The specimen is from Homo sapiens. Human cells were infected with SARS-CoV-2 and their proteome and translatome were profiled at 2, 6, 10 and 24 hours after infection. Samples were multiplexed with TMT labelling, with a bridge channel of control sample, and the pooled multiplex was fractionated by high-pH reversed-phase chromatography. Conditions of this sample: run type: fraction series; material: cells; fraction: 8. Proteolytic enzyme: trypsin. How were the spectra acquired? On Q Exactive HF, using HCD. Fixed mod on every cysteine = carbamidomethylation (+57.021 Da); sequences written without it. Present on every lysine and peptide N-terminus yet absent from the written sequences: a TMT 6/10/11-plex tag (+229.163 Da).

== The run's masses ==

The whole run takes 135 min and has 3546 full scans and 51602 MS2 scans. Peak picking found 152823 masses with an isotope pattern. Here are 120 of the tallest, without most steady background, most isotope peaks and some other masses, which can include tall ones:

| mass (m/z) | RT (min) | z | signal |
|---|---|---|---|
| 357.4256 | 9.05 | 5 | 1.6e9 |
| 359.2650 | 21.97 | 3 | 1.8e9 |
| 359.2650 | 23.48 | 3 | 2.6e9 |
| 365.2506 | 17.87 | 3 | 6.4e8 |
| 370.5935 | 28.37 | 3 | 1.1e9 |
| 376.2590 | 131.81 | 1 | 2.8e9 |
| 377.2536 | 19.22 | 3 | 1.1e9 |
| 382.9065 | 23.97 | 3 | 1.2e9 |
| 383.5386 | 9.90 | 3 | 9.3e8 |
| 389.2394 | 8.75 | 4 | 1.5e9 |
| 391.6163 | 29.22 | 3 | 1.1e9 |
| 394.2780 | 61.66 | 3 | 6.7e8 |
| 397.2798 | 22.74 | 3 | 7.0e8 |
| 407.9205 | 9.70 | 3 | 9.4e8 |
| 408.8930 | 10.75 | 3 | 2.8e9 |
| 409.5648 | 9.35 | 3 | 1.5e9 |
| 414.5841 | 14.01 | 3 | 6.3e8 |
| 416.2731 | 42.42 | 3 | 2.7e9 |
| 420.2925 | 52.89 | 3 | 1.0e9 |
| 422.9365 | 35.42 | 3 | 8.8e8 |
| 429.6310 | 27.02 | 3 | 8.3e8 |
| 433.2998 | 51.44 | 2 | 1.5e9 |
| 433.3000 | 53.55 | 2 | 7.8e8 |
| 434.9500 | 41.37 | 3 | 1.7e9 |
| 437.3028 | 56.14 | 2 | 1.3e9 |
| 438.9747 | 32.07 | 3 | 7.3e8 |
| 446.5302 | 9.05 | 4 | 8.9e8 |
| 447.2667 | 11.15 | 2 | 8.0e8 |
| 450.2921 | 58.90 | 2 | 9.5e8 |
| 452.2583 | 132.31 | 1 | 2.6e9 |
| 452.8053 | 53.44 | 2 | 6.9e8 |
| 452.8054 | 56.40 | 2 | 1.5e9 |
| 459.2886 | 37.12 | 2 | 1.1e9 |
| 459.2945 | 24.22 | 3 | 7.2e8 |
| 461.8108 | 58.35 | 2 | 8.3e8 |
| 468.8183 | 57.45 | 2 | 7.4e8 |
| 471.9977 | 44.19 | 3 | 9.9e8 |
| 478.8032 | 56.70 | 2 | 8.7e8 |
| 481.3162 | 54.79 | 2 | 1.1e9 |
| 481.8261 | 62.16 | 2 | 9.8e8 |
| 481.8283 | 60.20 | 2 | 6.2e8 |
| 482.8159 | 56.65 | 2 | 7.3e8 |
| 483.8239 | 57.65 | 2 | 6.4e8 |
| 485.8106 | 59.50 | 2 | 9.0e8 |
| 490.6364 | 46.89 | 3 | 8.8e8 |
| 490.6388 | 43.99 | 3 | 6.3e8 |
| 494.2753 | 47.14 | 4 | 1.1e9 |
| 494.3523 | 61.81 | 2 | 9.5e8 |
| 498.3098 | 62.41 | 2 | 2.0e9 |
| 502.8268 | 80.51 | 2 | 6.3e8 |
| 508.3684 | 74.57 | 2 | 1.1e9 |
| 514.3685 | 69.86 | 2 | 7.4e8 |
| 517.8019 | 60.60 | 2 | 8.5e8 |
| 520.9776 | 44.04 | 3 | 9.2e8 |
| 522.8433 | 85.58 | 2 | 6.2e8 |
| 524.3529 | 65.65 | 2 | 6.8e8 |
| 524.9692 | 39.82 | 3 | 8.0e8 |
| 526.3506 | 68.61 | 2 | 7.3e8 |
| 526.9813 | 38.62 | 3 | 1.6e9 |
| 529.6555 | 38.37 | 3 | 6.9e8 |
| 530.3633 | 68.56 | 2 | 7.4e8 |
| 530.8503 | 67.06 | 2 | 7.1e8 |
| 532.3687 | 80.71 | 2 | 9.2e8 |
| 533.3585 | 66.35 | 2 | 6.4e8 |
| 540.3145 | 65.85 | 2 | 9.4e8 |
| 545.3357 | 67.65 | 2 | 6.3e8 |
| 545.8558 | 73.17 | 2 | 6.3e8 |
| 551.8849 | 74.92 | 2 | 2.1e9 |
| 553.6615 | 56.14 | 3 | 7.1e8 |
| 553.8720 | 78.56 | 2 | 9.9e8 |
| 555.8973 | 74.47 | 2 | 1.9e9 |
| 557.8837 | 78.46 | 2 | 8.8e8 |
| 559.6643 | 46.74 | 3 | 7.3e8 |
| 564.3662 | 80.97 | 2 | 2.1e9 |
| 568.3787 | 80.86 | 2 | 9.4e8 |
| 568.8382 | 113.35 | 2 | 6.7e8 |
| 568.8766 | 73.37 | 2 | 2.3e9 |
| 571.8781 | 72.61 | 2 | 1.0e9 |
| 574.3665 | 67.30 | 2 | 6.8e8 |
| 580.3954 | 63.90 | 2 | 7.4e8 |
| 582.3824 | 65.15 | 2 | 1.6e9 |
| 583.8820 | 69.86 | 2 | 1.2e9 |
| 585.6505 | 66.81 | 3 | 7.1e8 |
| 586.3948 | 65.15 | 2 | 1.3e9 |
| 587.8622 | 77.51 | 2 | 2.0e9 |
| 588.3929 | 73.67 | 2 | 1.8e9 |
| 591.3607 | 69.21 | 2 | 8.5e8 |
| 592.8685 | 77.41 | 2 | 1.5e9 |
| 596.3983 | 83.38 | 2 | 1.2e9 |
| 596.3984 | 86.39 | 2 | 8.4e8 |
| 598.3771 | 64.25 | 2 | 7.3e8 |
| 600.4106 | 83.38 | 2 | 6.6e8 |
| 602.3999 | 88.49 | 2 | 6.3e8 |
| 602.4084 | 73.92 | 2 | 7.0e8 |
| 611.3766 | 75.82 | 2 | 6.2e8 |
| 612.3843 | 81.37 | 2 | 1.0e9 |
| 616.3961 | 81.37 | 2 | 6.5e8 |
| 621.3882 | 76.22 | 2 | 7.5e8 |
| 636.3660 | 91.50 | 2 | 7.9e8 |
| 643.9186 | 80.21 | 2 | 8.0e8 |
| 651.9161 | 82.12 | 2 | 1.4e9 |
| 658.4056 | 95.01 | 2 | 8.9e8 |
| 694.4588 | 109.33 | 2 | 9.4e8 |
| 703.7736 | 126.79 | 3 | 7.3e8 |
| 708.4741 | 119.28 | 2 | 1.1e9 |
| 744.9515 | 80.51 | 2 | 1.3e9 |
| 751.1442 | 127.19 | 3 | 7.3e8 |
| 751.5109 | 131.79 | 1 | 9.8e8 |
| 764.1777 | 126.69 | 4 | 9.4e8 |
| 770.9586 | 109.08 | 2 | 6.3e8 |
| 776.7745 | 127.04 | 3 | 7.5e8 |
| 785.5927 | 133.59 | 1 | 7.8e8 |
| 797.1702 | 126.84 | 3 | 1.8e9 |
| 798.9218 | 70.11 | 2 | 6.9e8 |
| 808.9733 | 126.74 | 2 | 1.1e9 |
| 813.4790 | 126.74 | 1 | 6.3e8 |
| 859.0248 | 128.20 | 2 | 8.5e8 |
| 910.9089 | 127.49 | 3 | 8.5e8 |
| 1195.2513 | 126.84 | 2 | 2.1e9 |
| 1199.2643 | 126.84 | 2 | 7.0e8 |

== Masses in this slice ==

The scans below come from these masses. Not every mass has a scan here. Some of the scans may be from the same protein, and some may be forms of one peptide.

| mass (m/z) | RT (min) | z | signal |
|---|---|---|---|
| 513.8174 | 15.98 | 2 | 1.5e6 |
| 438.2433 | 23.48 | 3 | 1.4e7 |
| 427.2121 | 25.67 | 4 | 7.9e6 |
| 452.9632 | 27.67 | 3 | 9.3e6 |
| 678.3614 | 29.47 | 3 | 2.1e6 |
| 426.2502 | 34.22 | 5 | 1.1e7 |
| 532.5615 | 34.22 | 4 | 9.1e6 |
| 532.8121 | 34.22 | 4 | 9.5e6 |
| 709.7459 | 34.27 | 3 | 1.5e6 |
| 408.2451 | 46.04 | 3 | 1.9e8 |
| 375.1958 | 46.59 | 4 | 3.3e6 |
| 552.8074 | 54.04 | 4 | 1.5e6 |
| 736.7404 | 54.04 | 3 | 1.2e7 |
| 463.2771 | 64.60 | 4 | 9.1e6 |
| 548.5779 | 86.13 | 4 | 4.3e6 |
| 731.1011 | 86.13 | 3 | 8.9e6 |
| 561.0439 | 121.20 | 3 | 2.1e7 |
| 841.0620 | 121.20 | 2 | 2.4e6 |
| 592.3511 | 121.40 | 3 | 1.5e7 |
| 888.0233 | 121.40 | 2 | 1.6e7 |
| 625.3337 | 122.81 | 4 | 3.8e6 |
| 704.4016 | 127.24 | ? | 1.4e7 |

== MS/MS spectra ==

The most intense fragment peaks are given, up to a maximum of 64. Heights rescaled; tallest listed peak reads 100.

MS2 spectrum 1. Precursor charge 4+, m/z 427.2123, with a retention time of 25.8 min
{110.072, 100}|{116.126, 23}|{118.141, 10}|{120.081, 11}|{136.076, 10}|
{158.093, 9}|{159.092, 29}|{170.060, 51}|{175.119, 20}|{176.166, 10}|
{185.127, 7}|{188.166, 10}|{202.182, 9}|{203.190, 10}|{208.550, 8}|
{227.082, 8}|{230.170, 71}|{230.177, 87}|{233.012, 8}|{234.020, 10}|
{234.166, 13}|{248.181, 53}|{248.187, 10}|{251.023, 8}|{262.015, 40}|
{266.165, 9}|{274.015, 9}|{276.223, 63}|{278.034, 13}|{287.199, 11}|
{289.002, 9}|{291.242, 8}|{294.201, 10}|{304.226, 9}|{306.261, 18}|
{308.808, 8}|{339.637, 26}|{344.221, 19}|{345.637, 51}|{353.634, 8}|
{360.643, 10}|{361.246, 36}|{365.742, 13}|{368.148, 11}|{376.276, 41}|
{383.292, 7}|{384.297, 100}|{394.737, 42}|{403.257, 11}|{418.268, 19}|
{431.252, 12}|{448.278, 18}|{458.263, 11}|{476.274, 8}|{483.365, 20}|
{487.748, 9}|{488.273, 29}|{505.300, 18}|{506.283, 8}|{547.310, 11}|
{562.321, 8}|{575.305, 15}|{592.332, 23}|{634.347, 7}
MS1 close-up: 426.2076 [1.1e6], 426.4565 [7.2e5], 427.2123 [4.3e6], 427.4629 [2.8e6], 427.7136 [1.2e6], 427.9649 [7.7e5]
Match: unidentified

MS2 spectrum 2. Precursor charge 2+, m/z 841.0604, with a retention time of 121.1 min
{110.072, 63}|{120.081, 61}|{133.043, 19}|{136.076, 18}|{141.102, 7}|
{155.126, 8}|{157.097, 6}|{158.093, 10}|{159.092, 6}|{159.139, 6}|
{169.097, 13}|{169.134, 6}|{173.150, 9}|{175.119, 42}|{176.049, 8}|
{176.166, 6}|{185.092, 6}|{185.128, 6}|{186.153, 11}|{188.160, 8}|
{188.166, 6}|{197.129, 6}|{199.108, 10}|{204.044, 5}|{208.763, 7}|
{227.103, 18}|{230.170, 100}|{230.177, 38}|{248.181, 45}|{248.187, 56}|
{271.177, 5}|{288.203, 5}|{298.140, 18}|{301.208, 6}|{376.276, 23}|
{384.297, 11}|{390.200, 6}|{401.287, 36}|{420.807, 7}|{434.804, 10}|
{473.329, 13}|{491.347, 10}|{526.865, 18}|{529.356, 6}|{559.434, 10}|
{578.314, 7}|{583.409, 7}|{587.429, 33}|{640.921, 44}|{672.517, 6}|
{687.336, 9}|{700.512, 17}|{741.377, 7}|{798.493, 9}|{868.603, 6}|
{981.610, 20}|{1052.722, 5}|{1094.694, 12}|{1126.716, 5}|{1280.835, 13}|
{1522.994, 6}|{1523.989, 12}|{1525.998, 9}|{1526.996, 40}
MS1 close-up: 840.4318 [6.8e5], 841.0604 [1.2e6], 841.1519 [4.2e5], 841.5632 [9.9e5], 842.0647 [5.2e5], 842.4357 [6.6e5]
Match: KLPAIALDLLR (firm)
Ion assignments: 175.12 [y1 +R], 288.20 [y2 +L], 401.29 [y3 +L], 981.61 [y9], 1094.69 [y10 +L], 587.43 [b1 +K], 700.51 [b2 +L], 868.60 [b4 +PA], 491.35 [b5²⁺ +I], 1052.72 [b6 +A], 526.87 [b6²⁺], 583.41 [b7²⁺ +L], 1280.84 [b8 +D], 640.92 [b8²⁺], 158.09 [y1-NH3], 271.18 [y2-NH3], 559.43 [a1], 672.52 [a2], 230.17 [whole tag]

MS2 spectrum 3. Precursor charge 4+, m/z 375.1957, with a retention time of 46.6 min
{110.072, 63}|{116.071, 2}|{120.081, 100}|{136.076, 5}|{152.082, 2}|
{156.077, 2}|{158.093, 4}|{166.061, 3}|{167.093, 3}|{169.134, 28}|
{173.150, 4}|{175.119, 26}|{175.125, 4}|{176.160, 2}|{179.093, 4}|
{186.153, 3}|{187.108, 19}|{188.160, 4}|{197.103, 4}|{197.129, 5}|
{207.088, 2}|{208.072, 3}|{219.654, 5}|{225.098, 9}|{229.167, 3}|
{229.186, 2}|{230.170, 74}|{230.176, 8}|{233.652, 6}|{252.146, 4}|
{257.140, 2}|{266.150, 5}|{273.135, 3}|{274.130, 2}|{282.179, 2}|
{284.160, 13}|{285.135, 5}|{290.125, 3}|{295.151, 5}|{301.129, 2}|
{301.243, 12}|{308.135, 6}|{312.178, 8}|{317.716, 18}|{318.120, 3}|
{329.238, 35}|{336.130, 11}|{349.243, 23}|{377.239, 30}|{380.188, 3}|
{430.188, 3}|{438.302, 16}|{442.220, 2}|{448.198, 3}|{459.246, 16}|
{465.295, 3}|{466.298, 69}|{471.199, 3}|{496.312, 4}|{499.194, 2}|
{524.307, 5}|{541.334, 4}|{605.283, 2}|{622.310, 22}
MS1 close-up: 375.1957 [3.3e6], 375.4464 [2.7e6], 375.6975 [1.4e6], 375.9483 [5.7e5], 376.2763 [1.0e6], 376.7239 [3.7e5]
Match: FFQSHYFHR (firm)
Ion assignments: 175.12 [y1 +R], 312.18 [y2 +H], 459.25 [y3 +F], 622.31 [y4 +Y], 380.19 [y5²⁺ +H], 377.24 [b1 +F], 524.31 [b2 +F], 158.09 [y1-NH3], 295.15 [y2-NH3], 442.22 [y3-NH3], 605.28 [y4-NH3], 349.24 [a1], 496.31 [a2], 197.10 [internal SH-CO], 207.09 [internal SH-H2O], 225.10 [internal SH], 257.14 [internal FH-CO], 273.14 [internal HY-CO], 285.14 [internal FH], 301.13 [internal HY], 448.20 [internal HYF], 110.07 [immonium H], 120.08 [immonium F], 136.08 [immonium Y], 230.17 [whole tag]

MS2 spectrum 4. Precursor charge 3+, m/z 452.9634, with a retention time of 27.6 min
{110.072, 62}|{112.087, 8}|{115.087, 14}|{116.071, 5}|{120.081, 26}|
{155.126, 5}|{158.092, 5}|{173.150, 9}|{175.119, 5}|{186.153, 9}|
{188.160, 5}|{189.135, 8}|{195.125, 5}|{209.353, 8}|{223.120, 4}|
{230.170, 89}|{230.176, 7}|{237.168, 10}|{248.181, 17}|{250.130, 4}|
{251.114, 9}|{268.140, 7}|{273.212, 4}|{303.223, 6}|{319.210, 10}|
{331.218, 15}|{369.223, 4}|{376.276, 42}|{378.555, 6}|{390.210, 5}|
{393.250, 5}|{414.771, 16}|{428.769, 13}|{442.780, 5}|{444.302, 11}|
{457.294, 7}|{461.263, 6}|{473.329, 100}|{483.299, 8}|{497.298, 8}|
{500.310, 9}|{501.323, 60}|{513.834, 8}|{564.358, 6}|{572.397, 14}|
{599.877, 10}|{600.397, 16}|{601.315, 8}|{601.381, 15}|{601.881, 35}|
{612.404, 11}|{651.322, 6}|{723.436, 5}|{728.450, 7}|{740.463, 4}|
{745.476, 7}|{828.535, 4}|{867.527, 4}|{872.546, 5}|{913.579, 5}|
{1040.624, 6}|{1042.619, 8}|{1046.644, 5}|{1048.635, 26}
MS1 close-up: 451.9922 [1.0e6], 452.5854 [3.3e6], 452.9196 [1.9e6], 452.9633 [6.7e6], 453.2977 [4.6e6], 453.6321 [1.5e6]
Match: TLGVQRPK (firm)
Ion assignments: 376.28 [y1 +K], 473.33 [y2 +P], 237.17 [y2²⁺], 913.58 [y6], 457.29 [y6²⁺], 513.83 [y7²⁺ +L], 331.22 [b1 +T], 444.30 [b2 +L], 501.32 [b3 +G], 600.40 [b4 +V], 728.45 [b5 +Q], 442.78 [b6²⁺ +R], 612.40 [y3-NH3], 740.46 [y4-NH3], 867.53 [b6-NH3], 303.22 [a1], 572.40 [a4], 112.09 [immonium R-NH3], 230.17 [whole tag]

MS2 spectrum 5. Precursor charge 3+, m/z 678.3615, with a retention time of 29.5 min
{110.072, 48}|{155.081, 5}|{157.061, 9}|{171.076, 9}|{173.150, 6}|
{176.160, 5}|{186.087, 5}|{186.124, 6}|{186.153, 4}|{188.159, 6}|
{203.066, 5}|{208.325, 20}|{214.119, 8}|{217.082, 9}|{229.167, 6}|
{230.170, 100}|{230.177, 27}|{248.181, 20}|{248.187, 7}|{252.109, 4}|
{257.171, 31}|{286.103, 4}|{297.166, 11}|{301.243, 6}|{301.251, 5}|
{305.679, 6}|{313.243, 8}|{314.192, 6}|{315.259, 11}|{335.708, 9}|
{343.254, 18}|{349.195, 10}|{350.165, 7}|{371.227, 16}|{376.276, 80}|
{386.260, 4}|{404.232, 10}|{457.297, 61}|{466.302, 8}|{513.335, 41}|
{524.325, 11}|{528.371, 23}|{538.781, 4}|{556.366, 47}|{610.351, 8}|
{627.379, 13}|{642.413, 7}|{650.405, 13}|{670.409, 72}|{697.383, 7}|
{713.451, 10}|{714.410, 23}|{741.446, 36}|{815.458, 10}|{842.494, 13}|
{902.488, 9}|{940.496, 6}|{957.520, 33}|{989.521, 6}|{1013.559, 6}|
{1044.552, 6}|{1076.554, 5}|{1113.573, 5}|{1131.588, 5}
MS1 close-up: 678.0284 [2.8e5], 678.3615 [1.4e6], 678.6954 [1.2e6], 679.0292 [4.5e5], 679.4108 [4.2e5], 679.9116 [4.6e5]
Match: LNVNATDSSSTSNHK (firm)
Ion assignments: 376.28 [y1 +K], 513.34 [y2 +H], 257.17 [y2²⁺], 627.38 [y3 +N], 314.19 [y3²⁺], 714.41 [y4 +S], 815.46 [y5 +T], 902.49 [y6 +S], 989.52 [y7 +S], 1076.55 [y8 +S], 538.78 [y8²⁺], 343.25 [b1 +L], 457.30 [b2 +N], 556.37 [b3 +V], 670.41 [b4 +N], 741.45 [b5 +A], 842.49 [b6 +T], 957.52 [b7 +D], 1044.55 [b8 +S], 1131.59 [b9 +S], 610.35 [y3-NH3], 305.68 [y3-NH3²⁺], 697.38 [y4-NH3], 349.20 [y4-NH3²⁺], 940.50 [b7-NH3], 1113.57 [b9-H2O], 315.26 [a1], 528.37 [a3], 642.41 [a4], 713.45 [a5], 186.09 [internal NA], 186.12 [internal NV-CO], 203.07 [internal DS], 214.12 [internal NV], 217.08 [internal TD], 252.11 [internal NH], 110.07 [immonium H], 230.17 [whole tag]

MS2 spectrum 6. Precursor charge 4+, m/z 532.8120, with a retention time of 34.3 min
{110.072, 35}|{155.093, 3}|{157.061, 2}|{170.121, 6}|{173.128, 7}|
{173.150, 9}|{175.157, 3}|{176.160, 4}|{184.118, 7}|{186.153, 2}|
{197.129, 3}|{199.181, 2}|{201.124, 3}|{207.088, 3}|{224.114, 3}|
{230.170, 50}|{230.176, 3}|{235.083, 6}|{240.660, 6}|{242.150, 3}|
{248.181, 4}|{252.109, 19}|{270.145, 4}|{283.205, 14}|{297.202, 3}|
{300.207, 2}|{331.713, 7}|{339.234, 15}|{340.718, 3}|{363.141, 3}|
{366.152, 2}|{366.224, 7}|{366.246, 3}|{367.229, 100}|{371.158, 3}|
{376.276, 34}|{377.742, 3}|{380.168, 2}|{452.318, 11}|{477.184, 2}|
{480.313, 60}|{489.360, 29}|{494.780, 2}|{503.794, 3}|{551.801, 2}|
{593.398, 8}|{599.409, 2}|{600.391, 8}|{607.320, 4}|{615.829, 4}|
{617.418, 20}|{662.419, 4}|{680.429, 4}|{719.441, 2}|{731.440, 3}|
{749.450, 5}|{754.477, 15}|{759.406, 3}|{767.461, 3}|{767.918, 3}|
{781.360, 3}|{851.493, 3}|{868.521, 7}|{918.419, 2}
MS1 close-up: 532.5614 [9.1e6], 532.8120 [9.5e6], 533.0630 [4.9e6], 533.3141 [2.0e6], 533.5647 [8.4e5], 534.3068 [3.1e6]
Match: HLISSLQNHNHQLK as its M+1 isotope (firm)
Ion assignments: 376.28 [y1 +K], 489.36 [y2 +L], 617.42 [y3 +Q], 754.48 [y4 +H], 377.74 [y4²⁺], 868.52 [y5 +N], 767.92 [y11²⁺], 367.23 [b1 +H], 184.12 [b1²⁺], 480.31 [b2 +L], 240.66 [b2²⁺], 593.40 [b3 +I], 297.20 [b3²⁺], 680.43 [b4 +S], 340.72 [b4²⁺], 767.46 [b5 +S], 599.41 [y3-H2O], 600.39 [y3-NH3], 851.49 [y5-NH3], 494.78 [y6-NH3²⁺], 551.80 [y7-NH3²⁺], 615.83 [y8-NH3²⁺], 759.41 [y11-NH3²⁺], 662.42 [b4-H2O], 331.71 [b4-H2O²⁺], 749.45 [b5-H2O], 339.23 [a1], 452.32 [a2], 173.13 [internal IS-CO], 201.12 [internal IS], 224.11 [internal NH-CO], 242.15 [internal LQ], 252.11 [internal NH], 366.15 [internal NHN], 380.17 [internal QNH], 110.07 [immonium H], 230.17 [whole tag]

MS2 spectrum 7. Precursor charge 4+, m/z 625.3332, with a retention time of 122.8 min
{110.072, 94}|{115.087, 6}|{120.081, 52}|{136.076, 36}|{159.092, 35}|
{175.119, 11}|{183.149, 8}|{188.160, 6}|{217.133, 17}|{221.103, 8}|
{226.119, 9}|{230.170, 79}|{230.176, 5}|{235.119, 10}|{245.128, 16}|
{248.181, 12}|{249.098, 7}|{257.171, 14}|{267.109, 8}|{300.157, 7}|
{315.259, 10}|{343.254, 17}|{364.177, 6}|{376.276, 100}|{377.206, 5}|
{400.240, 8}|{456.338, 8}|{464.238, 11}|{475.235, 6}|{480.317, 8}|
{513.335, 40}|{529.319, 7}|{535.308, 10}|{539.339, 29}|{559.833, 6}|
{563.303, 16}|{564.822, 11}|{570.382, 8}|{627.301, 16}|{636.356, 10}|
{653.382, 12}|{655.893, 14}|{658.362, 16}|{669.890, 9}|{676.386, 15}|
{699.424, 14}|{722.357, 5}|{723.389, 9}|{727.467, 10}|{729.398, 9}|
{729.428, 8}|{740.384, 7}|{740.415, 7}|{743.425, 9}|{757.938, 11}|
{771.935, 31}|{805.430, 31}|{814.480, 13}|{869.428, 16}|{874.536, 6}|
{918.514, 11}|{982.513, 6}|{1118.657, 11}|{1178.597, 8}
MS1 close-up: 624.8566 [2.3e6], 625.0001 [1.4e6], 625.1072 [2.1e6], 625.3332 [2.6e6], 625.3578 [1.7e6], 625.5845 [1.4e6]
Match: M(ox)SYLELMEHPFFTLHK as its M+1 isotope (firm)
Ion assignments: 376.28 [y1 +K], 513.34 [y2 +H], 257.17 [y2²⁺], 727.47 [y4 +TL], 874.54 [y5 +F], 1118.66 [y7 +PF], 559.83 [y7²⁺], 377.21 [b1 +M(ox)], 464.24 [b2 +S], 627.30 [b3 +Y], 740.38 [b4 +L], 869.43 [b5 +E], 982.51 [b6 +L], 400.24 [b2-CH4SO], 563.30 [b3-CH4SO], 676.39 [b4-CH4SO], 805.43 [b5-CH4SO], 918.51 [b6-CH4SO], 1178.60 [b8-CH4SO], 217.13 [internal PF-CO], 235.12 [internal HP], 245.13 [internal PF], 249.10 [internal EH-H2O], 267.11 [internal EH], 110.07 [immonium H], 120.08 [immonium F], 136.08 [immonium Y], 230.17 [whole tag]

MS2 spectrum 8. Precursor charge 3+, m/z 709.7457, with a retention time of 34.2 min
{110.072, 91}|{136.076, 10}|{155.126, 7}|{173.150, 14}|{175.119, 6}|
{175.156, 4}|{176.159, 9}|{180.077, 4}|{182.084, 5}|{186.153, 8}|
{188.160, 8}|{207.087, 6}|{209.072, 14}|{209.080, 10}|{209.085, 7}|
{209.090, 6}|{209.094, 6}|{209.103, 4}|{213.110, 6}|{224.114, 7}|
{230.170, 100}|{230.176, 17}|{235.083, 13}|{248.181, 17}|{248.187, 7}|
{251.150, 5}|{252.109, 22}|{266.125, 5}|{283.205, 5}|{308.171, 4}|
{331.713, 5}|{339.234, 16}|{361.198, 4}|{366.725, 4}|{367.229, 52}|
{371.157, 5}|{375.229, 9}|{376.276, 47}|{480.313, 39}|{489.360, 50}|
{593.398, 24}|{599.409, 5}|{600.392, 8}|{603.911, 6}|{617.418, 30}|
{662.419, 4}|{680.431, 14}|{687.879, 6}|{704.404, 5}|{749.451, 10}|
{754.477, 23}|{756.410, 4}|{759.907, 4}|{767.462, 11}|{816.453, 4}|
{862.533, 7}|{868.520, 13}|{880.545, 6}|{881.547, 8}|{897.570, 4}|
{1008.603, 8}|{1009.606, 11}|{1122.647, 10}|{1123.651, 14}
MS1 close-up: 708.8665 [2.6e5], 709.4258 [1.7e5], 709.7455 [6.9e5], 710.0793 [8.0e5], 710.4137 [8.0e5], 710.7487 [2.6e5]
Match: HLISSLQNHNHQLK (firm)
Ion assignments: 376.28 [y1 +K], 489.36 [y2 +L], 617.42 [y3 +Q], 754.48 [y4 +H], 868.52 [y5 +N], 367.23 [b1 +H], 480.31 [b2 +L], 593.40 [b3 +I], 680.43 [b4 +S], 767.46 [b5 +S], 880.55 [b6 +L], 1008.60 [b7 +Q], 1122.65 [b8 +N], 599.41 [y3-H2O], 600.39 [y3-NH3], 662.42 [b4-H2O], 331.71 [b4-H2O²⁺], 749.45 [b5-H2O], 375.23 [b5-H2O²⁺], 862.53 [b6-H2O], 339.23 [a1], 224.11 [internal NH-CO], 252.11 [internal NH], 266.13 [internal HQ], 110.07 [immonium H], 230.17 [whole tag], 1123.65 [b8 13C]

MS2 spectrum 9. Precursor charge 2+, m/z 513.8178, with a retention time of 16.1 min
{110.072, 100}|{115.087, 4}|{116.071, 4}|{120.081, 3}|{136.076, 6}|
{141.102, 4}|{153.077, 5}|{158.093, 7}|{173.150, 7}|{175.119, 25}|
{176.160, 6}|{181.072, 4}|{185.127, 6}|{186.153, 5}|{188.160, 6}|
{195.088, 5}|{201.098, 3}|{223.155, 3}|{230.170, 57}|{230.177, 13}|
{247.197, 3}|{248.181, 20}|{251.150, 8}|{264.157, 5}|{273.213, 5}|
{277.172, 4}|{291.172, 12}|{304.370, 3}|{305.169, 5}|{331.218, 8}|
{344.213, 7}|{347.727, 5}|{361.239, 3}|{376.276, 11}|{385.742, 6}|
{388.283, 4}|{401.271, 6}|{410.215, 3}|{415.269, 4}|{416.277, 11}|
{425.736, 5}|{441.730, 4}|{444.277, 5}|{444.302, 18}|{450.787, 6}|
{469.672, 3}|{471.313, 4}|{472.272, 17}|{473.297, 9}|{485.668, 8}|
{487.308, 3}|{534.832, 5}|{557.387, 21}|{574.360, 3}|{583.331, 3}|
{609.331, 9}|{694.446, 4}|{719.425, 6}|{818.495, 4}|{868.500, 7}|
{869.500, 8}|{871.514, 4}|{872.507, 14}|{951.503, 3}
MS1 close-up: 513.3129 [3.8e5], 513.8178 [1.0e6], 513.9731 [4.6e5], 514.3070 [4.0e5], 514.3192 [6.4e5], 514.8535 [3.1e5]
Match: TLLHGTR (good)
Ion assignments: 175.12 [y1 +R], 583.33 [y5], 331.22 [b1 +T], 444.30 [b2 +L], 557.39 [b3 +L], 694.45 [b4 +H], 347.73 [b4²⁺], 158.09 [y1-NH3], 110.07 [immonium H], 230.17 [whole tag]

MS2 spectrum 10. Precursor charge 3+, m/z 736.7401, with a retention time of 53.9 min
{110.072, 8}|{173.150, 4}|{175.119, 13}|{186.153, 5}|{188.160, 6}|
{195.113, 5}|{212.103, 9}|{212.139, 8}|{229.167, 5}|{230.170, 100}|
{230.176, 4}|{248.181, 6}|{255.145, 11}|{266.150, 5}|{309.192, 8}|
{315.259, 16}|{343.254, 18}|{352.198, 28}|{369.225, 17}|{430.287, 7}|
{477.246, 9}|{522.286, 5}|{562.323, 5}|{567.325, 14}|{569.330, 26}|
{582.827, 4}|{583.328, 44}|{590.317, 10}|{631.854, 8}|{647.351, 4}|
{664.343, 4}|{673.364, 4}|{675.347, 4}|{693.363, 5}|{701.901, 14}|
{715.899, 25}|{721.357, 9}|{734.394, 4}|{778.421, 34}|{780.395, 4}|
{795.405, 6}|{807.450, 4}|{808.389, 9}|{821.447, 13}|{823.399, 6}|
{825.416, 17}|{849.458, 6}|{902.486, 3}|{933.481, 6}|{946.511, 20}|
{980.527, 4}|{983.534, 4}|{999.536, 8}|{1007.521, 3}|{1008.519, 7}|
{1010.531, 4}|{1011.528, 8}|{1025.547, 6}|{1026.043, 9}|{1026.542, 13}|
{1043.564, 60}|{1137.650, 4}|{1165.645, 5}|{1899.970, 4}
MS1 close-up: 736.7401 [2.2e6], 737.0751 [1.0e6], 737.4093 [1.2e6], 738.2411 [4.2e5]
Match: ISCMSKPPAPNPTPPR (firm)
Ion assignments: 175.12 [y1 +R], 369.23 [y3 +PP], 567.33 [y5 +PT], 778.42 [y7 +PN], 849.46 [y8 +A], 946.51 [y9 +P], 1043.56 [y10 +P], 522.29 [y10²⁺], 933.48 [y15²⁺], 343.25 [b1 +I], 430.29 [b2 +S], 590.32 [b3 +C], 721.36 [b4 +M], 808.39 [b5 +S], 1165.65 [b6 +K], 583.33 [b6²⁺], 631.85 [b7²⁺ +P], 715.90 [b9²⁺ +PA], 821.45 [b11²⁺ +PN], 255.15 [y2-NH3], 352.20 [y3-NH3], 664.34 [y6-NH3], 1025.55 [y10-H2O], 1026.54 [y10-NH3], 315.26 [a1], 562.32 [a3], 693.36 [a4], 780.40 [a5], 1137.65 [a6], 195.11 [internal PP], 212.10 [internal PN], 266.15 [internal PPA], 477.25 [internal PPAPN], 230.17 [whole tag]

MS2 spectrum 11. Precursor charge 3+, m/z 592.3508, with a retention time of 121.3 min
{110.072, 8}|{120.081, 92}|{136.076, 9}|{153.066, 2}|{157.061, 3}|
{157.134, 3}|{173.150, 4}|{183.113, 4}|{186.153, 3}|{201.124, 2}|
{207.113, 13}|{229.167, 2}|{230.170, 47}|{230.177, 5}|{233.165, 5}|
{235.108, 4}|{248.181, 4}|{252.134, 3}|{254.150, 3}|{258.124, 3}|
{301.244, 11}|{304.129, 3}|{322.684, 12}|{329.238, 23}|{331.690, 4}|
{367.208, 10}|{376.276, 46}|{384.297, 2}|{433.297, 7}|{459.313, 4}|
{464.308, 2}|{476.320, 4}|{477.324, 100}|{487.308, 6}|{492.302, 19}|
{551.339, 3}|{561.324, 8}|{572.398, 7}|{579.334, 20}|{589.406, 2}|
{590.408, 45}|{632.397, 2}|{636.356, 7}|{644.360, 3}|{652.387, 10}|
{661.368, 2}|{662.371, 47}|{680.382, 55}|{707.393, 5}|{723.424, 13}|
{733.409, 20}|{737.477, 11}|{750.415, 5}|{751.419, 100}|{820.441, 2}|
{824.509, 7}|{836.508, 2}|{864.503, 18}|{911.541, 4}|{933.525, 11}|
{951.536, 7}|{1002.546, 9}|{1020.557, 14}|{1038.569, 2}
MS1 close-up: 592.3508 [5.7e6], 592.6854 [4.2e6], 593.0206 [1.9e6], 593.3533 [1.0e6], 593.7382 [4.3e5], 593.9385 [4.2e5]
Match: VYSTALSSFLTK (firm)
Ion assignments: 376.28 [y1 +K], 477.32 [y2 +T], 590.41 [y3 +L], 737.48 [y4 +F], 824.51 [y5 +S], 911.54 [y6 +S], 329.24 [b1 +V], 492.30 [b2 +Y], 579.33 [b3 +S], 680.38 [b4 +T], 751.42 [b5 +A], 864.50 [b6 +L], 951.54 [b7 +S], 1038.57 [b8 +S], 459.31 [y2-H2O], 572.40 [y3-H2O], 561.32 [b3-H2O], 662.37 [b4-H2O], 733.41 [b5-H2O], 933.53 [b7-H2O], 1020.56 [b8-H2O], 301.24 [a1], 464.31 [a2], 551.34 [a3], 652.39 [a4], 723.42 [a5], 836.51 [a6], 183.11 [internal LS-H2O], 201.12 [internal LS], 207.11 [internal SF-CO], 235.11 [internal SF], 120.08 [immonium F], 136.08 [immonium Y], 230.17 [whole tag]

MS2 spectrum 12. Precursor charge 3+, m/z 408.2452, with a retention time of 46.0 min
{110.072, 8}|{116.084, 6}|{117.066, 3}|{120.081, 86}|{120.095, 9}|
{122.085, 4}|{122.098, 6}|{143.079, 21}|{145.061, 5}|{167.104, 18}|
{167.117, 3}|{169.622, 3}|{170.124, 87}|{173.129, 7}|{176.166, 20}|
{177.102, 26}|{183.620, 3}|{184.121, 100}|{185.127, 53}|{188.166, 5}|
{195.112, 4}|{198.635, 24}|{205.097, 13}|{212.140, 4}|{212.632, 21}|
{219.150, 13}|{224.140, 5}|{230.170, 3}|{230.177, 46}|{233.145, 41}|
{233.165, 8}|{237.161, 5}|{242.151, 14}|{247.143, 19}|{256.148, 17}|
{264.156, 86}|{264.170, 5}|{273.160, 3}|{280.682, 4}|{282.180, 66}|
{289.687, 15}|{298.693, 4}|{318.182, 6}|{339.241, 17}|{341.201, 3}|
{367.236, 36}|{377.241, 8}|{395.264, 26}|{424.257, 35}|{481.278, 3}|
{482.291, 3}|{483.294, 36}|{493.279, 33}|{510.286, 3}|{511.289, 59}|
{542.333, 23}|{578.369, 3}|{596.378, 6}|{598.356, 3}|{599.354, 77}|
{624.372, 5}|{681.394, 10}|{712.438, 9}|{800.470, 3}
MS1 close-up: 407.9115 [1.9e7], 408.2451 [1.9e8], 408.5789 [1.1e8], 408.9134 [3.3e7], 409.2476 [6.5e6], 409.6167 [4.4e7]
Match: unassigned

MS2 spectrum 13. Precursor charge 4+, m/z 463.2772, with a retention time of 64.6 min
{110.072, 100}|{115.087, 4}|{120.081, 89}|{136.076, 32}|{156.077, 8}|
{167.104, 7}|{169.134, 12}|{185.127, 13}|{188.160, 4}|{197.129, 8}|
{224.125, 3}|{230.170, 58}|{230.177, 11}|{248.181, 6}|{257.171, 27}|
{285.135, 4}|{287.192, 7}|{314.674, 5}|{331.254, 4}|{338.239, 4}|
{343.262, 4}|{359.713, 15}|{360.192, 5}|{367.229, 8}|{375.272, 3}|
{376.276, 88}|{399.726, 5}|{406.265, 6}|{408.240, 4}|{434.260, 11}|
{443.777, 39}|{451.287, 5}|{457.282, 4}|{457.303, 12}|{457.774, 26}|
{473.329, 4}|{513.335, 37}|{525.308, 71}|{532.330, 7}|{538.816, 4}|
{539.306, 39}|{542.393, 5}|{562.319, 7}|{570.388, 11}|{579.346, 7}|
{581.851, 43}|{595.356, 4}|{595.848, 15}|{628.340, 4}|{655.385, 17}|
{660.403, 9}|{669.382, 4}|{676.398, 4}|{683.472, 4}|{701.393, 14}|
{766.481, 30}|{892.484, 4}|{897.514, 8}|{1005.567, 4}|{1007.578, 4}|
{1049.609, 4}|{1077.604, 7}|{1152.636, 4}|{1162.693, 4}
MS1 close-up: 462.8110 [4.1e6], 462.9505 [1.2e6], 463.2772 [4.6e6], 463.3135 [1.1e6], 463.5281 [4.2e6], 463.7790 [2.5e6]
Match: GFQRPVYLFHK (firm)
Ion assignments: 376.28 [y1 +K], 513.34 [y2 +H], 257.17 [y2²⁺], 660.40 [y3 +F], 287.19 [b1 +G], 434.26 [b2 +F], 562.32 [b3 +Q], 359.71 [b4²⁺ +R], 408.24 [b5²⁺ +P], 457.77 [b6²⁺ +V], 1077.60 [b7 +Y], 539.31 [b7²⁺], 595.85 [b8²⁺ +L], 669.38 [b9²⁺ +F], 701.39 [b4-NH3], 399.73 [b5-NH3²⁺], 897.51 [b6-NH3], 406.27 [a2], 1049.61 [a7], 169.13 [internal PV-CO], 197.13 [internal PV], 285.14 [internal FH], 360.19 [internal PVY], 110.07 [immonium H], 120.08 [immonium F], 136.08 [immonium Y], 230.17 [whole tag]

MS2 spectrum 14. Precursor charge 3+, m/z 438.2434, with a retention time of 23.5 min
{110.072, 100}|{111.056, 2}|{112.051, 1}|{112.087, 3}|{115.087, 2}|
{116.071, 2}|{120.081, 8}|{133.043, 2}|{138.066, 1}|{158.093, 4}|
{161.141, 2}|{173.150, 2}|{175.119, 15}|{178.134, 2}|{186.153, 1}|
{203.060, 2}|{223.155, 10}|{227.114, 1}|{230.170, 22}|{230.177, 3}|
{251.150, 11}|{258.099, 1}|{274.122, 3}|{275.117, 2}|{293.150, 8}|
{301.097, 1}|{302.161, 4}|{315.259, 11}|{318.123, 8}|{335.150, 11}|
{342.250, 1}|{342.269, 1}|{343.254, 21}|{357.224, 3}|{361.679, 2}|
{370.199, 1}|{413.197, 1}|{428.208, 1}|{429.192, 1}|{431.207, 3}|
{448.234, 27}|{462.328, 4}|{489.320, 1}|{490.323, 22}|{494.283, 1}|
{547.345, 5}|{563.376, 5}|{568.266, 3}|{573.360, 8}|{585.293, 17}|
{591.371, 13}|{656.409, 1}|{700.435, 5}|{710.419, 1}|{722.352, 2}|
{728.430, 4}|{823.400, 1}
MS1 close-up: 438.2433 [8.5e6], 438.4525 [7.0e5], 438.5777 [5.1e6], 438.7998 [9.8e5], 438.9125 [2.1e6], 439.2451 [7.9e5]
Match: IFTHHLCR (firm)
Ion assignments: 175.12 [y1 +R], 335.15 [y2 +C], 448.23 [y3 +L], 585.29 [y4 +H], 293.15 [y4²⁺], 722.35 [y5 +H], 361.68 [y5²⁺], 823.40 [y6 +T], 343.25 [b1 +I], 490.32 [b2 +F], 591.37 [b3 +T], 728.43 [b4 +H], 158.09 [y1-NH3], 318.12 [y2-NH3], 431.21 [y3-NH3], 568.27 [y4-NH3], 573.36 [b3-H2O], 710.42 [b4-H2O], 315.26 [a1], 462.33 [a2], 563.38 [a3], 700.44 [a4], 223.16 [internal HL-CO], 251.15 [internal HL], 274.12 [internal LC], 110.07 [immonium H], 112.09 [immonium R-NH3], 120.08 [immonium F], 133.04 [immonium C(cam)], 230.17 [whole tag]

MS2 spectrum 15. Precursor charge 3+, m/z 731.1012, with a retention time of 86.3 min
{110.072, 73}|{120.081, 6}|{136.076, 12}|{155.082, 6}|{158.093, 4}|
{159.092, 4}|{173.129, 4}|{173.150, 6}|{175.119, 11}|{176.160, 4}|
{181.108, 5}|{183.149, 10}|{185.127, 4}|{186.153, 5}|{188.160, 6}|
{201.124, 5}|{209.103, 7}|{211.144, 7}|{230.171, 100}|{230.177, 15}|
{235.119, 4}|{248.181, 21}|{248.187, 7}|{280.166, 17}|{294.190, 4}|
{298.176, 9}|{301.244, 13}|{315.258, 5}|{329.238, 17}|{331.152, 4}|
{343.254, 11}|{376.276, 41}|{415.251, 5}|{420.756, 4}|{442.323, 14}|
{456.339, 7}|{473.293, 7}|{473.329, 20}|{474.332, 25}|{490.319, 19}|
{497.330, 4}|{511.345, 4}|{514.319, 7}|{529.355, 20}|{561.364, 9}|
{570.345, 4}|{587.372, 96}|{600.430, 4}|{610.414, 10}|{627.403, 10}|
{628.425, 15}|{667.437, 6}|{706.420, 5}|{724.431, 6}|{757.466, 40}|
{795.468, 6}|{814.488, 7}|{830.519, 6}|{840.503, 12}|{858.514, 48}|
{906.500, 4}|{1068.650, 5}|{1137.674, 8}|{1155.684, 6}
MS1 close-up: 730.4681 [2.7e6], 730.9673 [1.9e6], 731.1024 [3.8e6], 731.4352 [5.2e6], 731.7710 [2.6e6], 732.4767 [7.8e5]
Match: VLSVETPLSIQAHPNK (firm)
Ion assignments: 376.28 [y1 +K], 490.32 [y2 +N], 587.37 [y3 +P], 294.19 [y3²⁺], 724.43 [y4 +H], 795.47 [y5 +A], 329.24 [b1 +V], 442.32 [b2 +L], 529.36 [b3 +S], 628.43 [b4 +V], 757.47 [b5 +E], 858.51 [b6 +T], 1068.65 [b8 +PL], 1155.68 [b9 +S], 473.29 [y2-NH3], 570.35 [y3-NH3], 706.42 [y4-H2O], 906.50 [y6-NH3], 511.35 [b3-H2O], 610.41 [b4-H2O], 840.50 [b6-H2O], 1137.67 [b9-H2O], 301.24 [a1], 600.43 [a4], 830.52 [a6], 173.13 [internal LS-CO], 181.11 [internal AH-CO], 183.15 [internal PL-CO], 201.12 [internal LS], 209.10 [internal AH], 211.14 [internal PL], 235.12 [internal HP], 280.17 [internal PLS-H2O], 298.18 [internal PLS], 110.07 [immonium H], 230.17 [whole tag]

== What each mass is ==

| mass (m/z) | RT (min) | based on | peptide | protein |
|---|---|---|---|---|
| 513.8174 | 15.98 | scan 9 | TLLHGTR | RNF20 |
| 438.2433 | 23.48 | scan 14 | IFTHHLCR | MYBBP1A |
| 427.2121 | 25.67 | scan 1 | no label | - |
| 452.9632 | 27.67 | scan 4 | TLGVQRPK | MYBBP1A |
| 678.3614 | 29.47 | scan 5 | LNVNATDSSSTSNHK | GTF2H1 |
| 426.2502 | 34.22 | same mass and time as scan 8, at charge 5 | HLISSLQNHNHQLK | RNF20 (or a close relative) |
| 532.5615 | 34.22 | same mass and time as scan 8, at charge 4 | HLISSLQNHNHQLK | RNF20 (or a close relative) |
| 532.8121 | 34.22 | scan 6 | HLISSLQNHNHQLK as its M+1 isotope | RNF20 (or a close relative) |
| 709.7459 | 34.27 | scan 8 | HLISSLQNHNHQLK | RNF20 (or a close relative) |
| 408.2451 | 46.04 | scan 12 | no label | - |
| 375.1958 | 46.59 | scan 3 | FFQSHYFHR | GTF2H1 |
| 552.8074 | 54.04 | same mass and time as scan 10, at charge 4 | ISCMSKPPAPNPTPPR | MAP2K3 |
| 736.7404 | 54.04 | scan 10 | ISCMSKPPAPNPTPPR | MAP2K3 |
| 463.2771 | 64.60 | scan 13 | GFQRPVYLFHK | MEPCE |
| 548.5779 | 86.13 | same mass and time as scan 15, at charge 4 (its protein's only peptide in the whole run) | VLSVETPLSIQAHPNK | MPI (rests on one peptide) |
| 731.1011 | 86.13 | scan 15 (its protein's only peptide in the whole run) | VLSVETPLSIQAHPNK | MPI (rests on one peptide) |
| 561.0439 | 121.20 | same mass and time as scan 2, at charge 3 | KLPAIALDLLR | MYBBP1A |
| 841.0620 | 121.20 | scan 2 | KLPAIALDLLR | MYBBP1A |
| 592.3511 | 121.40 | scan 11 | VYSTALSSFLTK | MYBBP1A |
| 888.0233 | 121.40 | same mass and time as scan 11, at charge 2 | VYSTALSSFLTK | MYBBP1A |
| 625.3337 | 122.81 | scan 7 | M(ox)SYLELMEHPFFTLHK as its M+1 isotope | MAP2K3 |
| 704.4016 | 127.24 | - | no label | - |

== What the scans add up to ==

- Scans 2, 4, 11 and 14: 4 peptides of Myb-binding protein 1A (MYBBP1A, Q9BQG0). These scans cover residues 263-273, 878-885, 977-988 and 1141-1148 of its 1328 residues.
- Scans 3 and 5: 2 peptides of General transcription factor IIH subunit 1 (GTF2H1, P32780). These scans cover residues 147-161 and 224-232 of its 548 residues.
- Scans 6, 8 and 9: 2 peptides of E3 ubiquitin-protein ligase BRE1A (RNF20, Q5VTR2). These scans cover residues 407-413 and 478-491 of its 975 residues. 1 of the peptides could also come from a close relative.
- Scans 7 and 10: 2 peptides of Dual specificity mitogen-activated protein kinase kinase 3 (MAP2K3, P46734). These scans cover residues 27-42 and 314-329 of its 347 residues.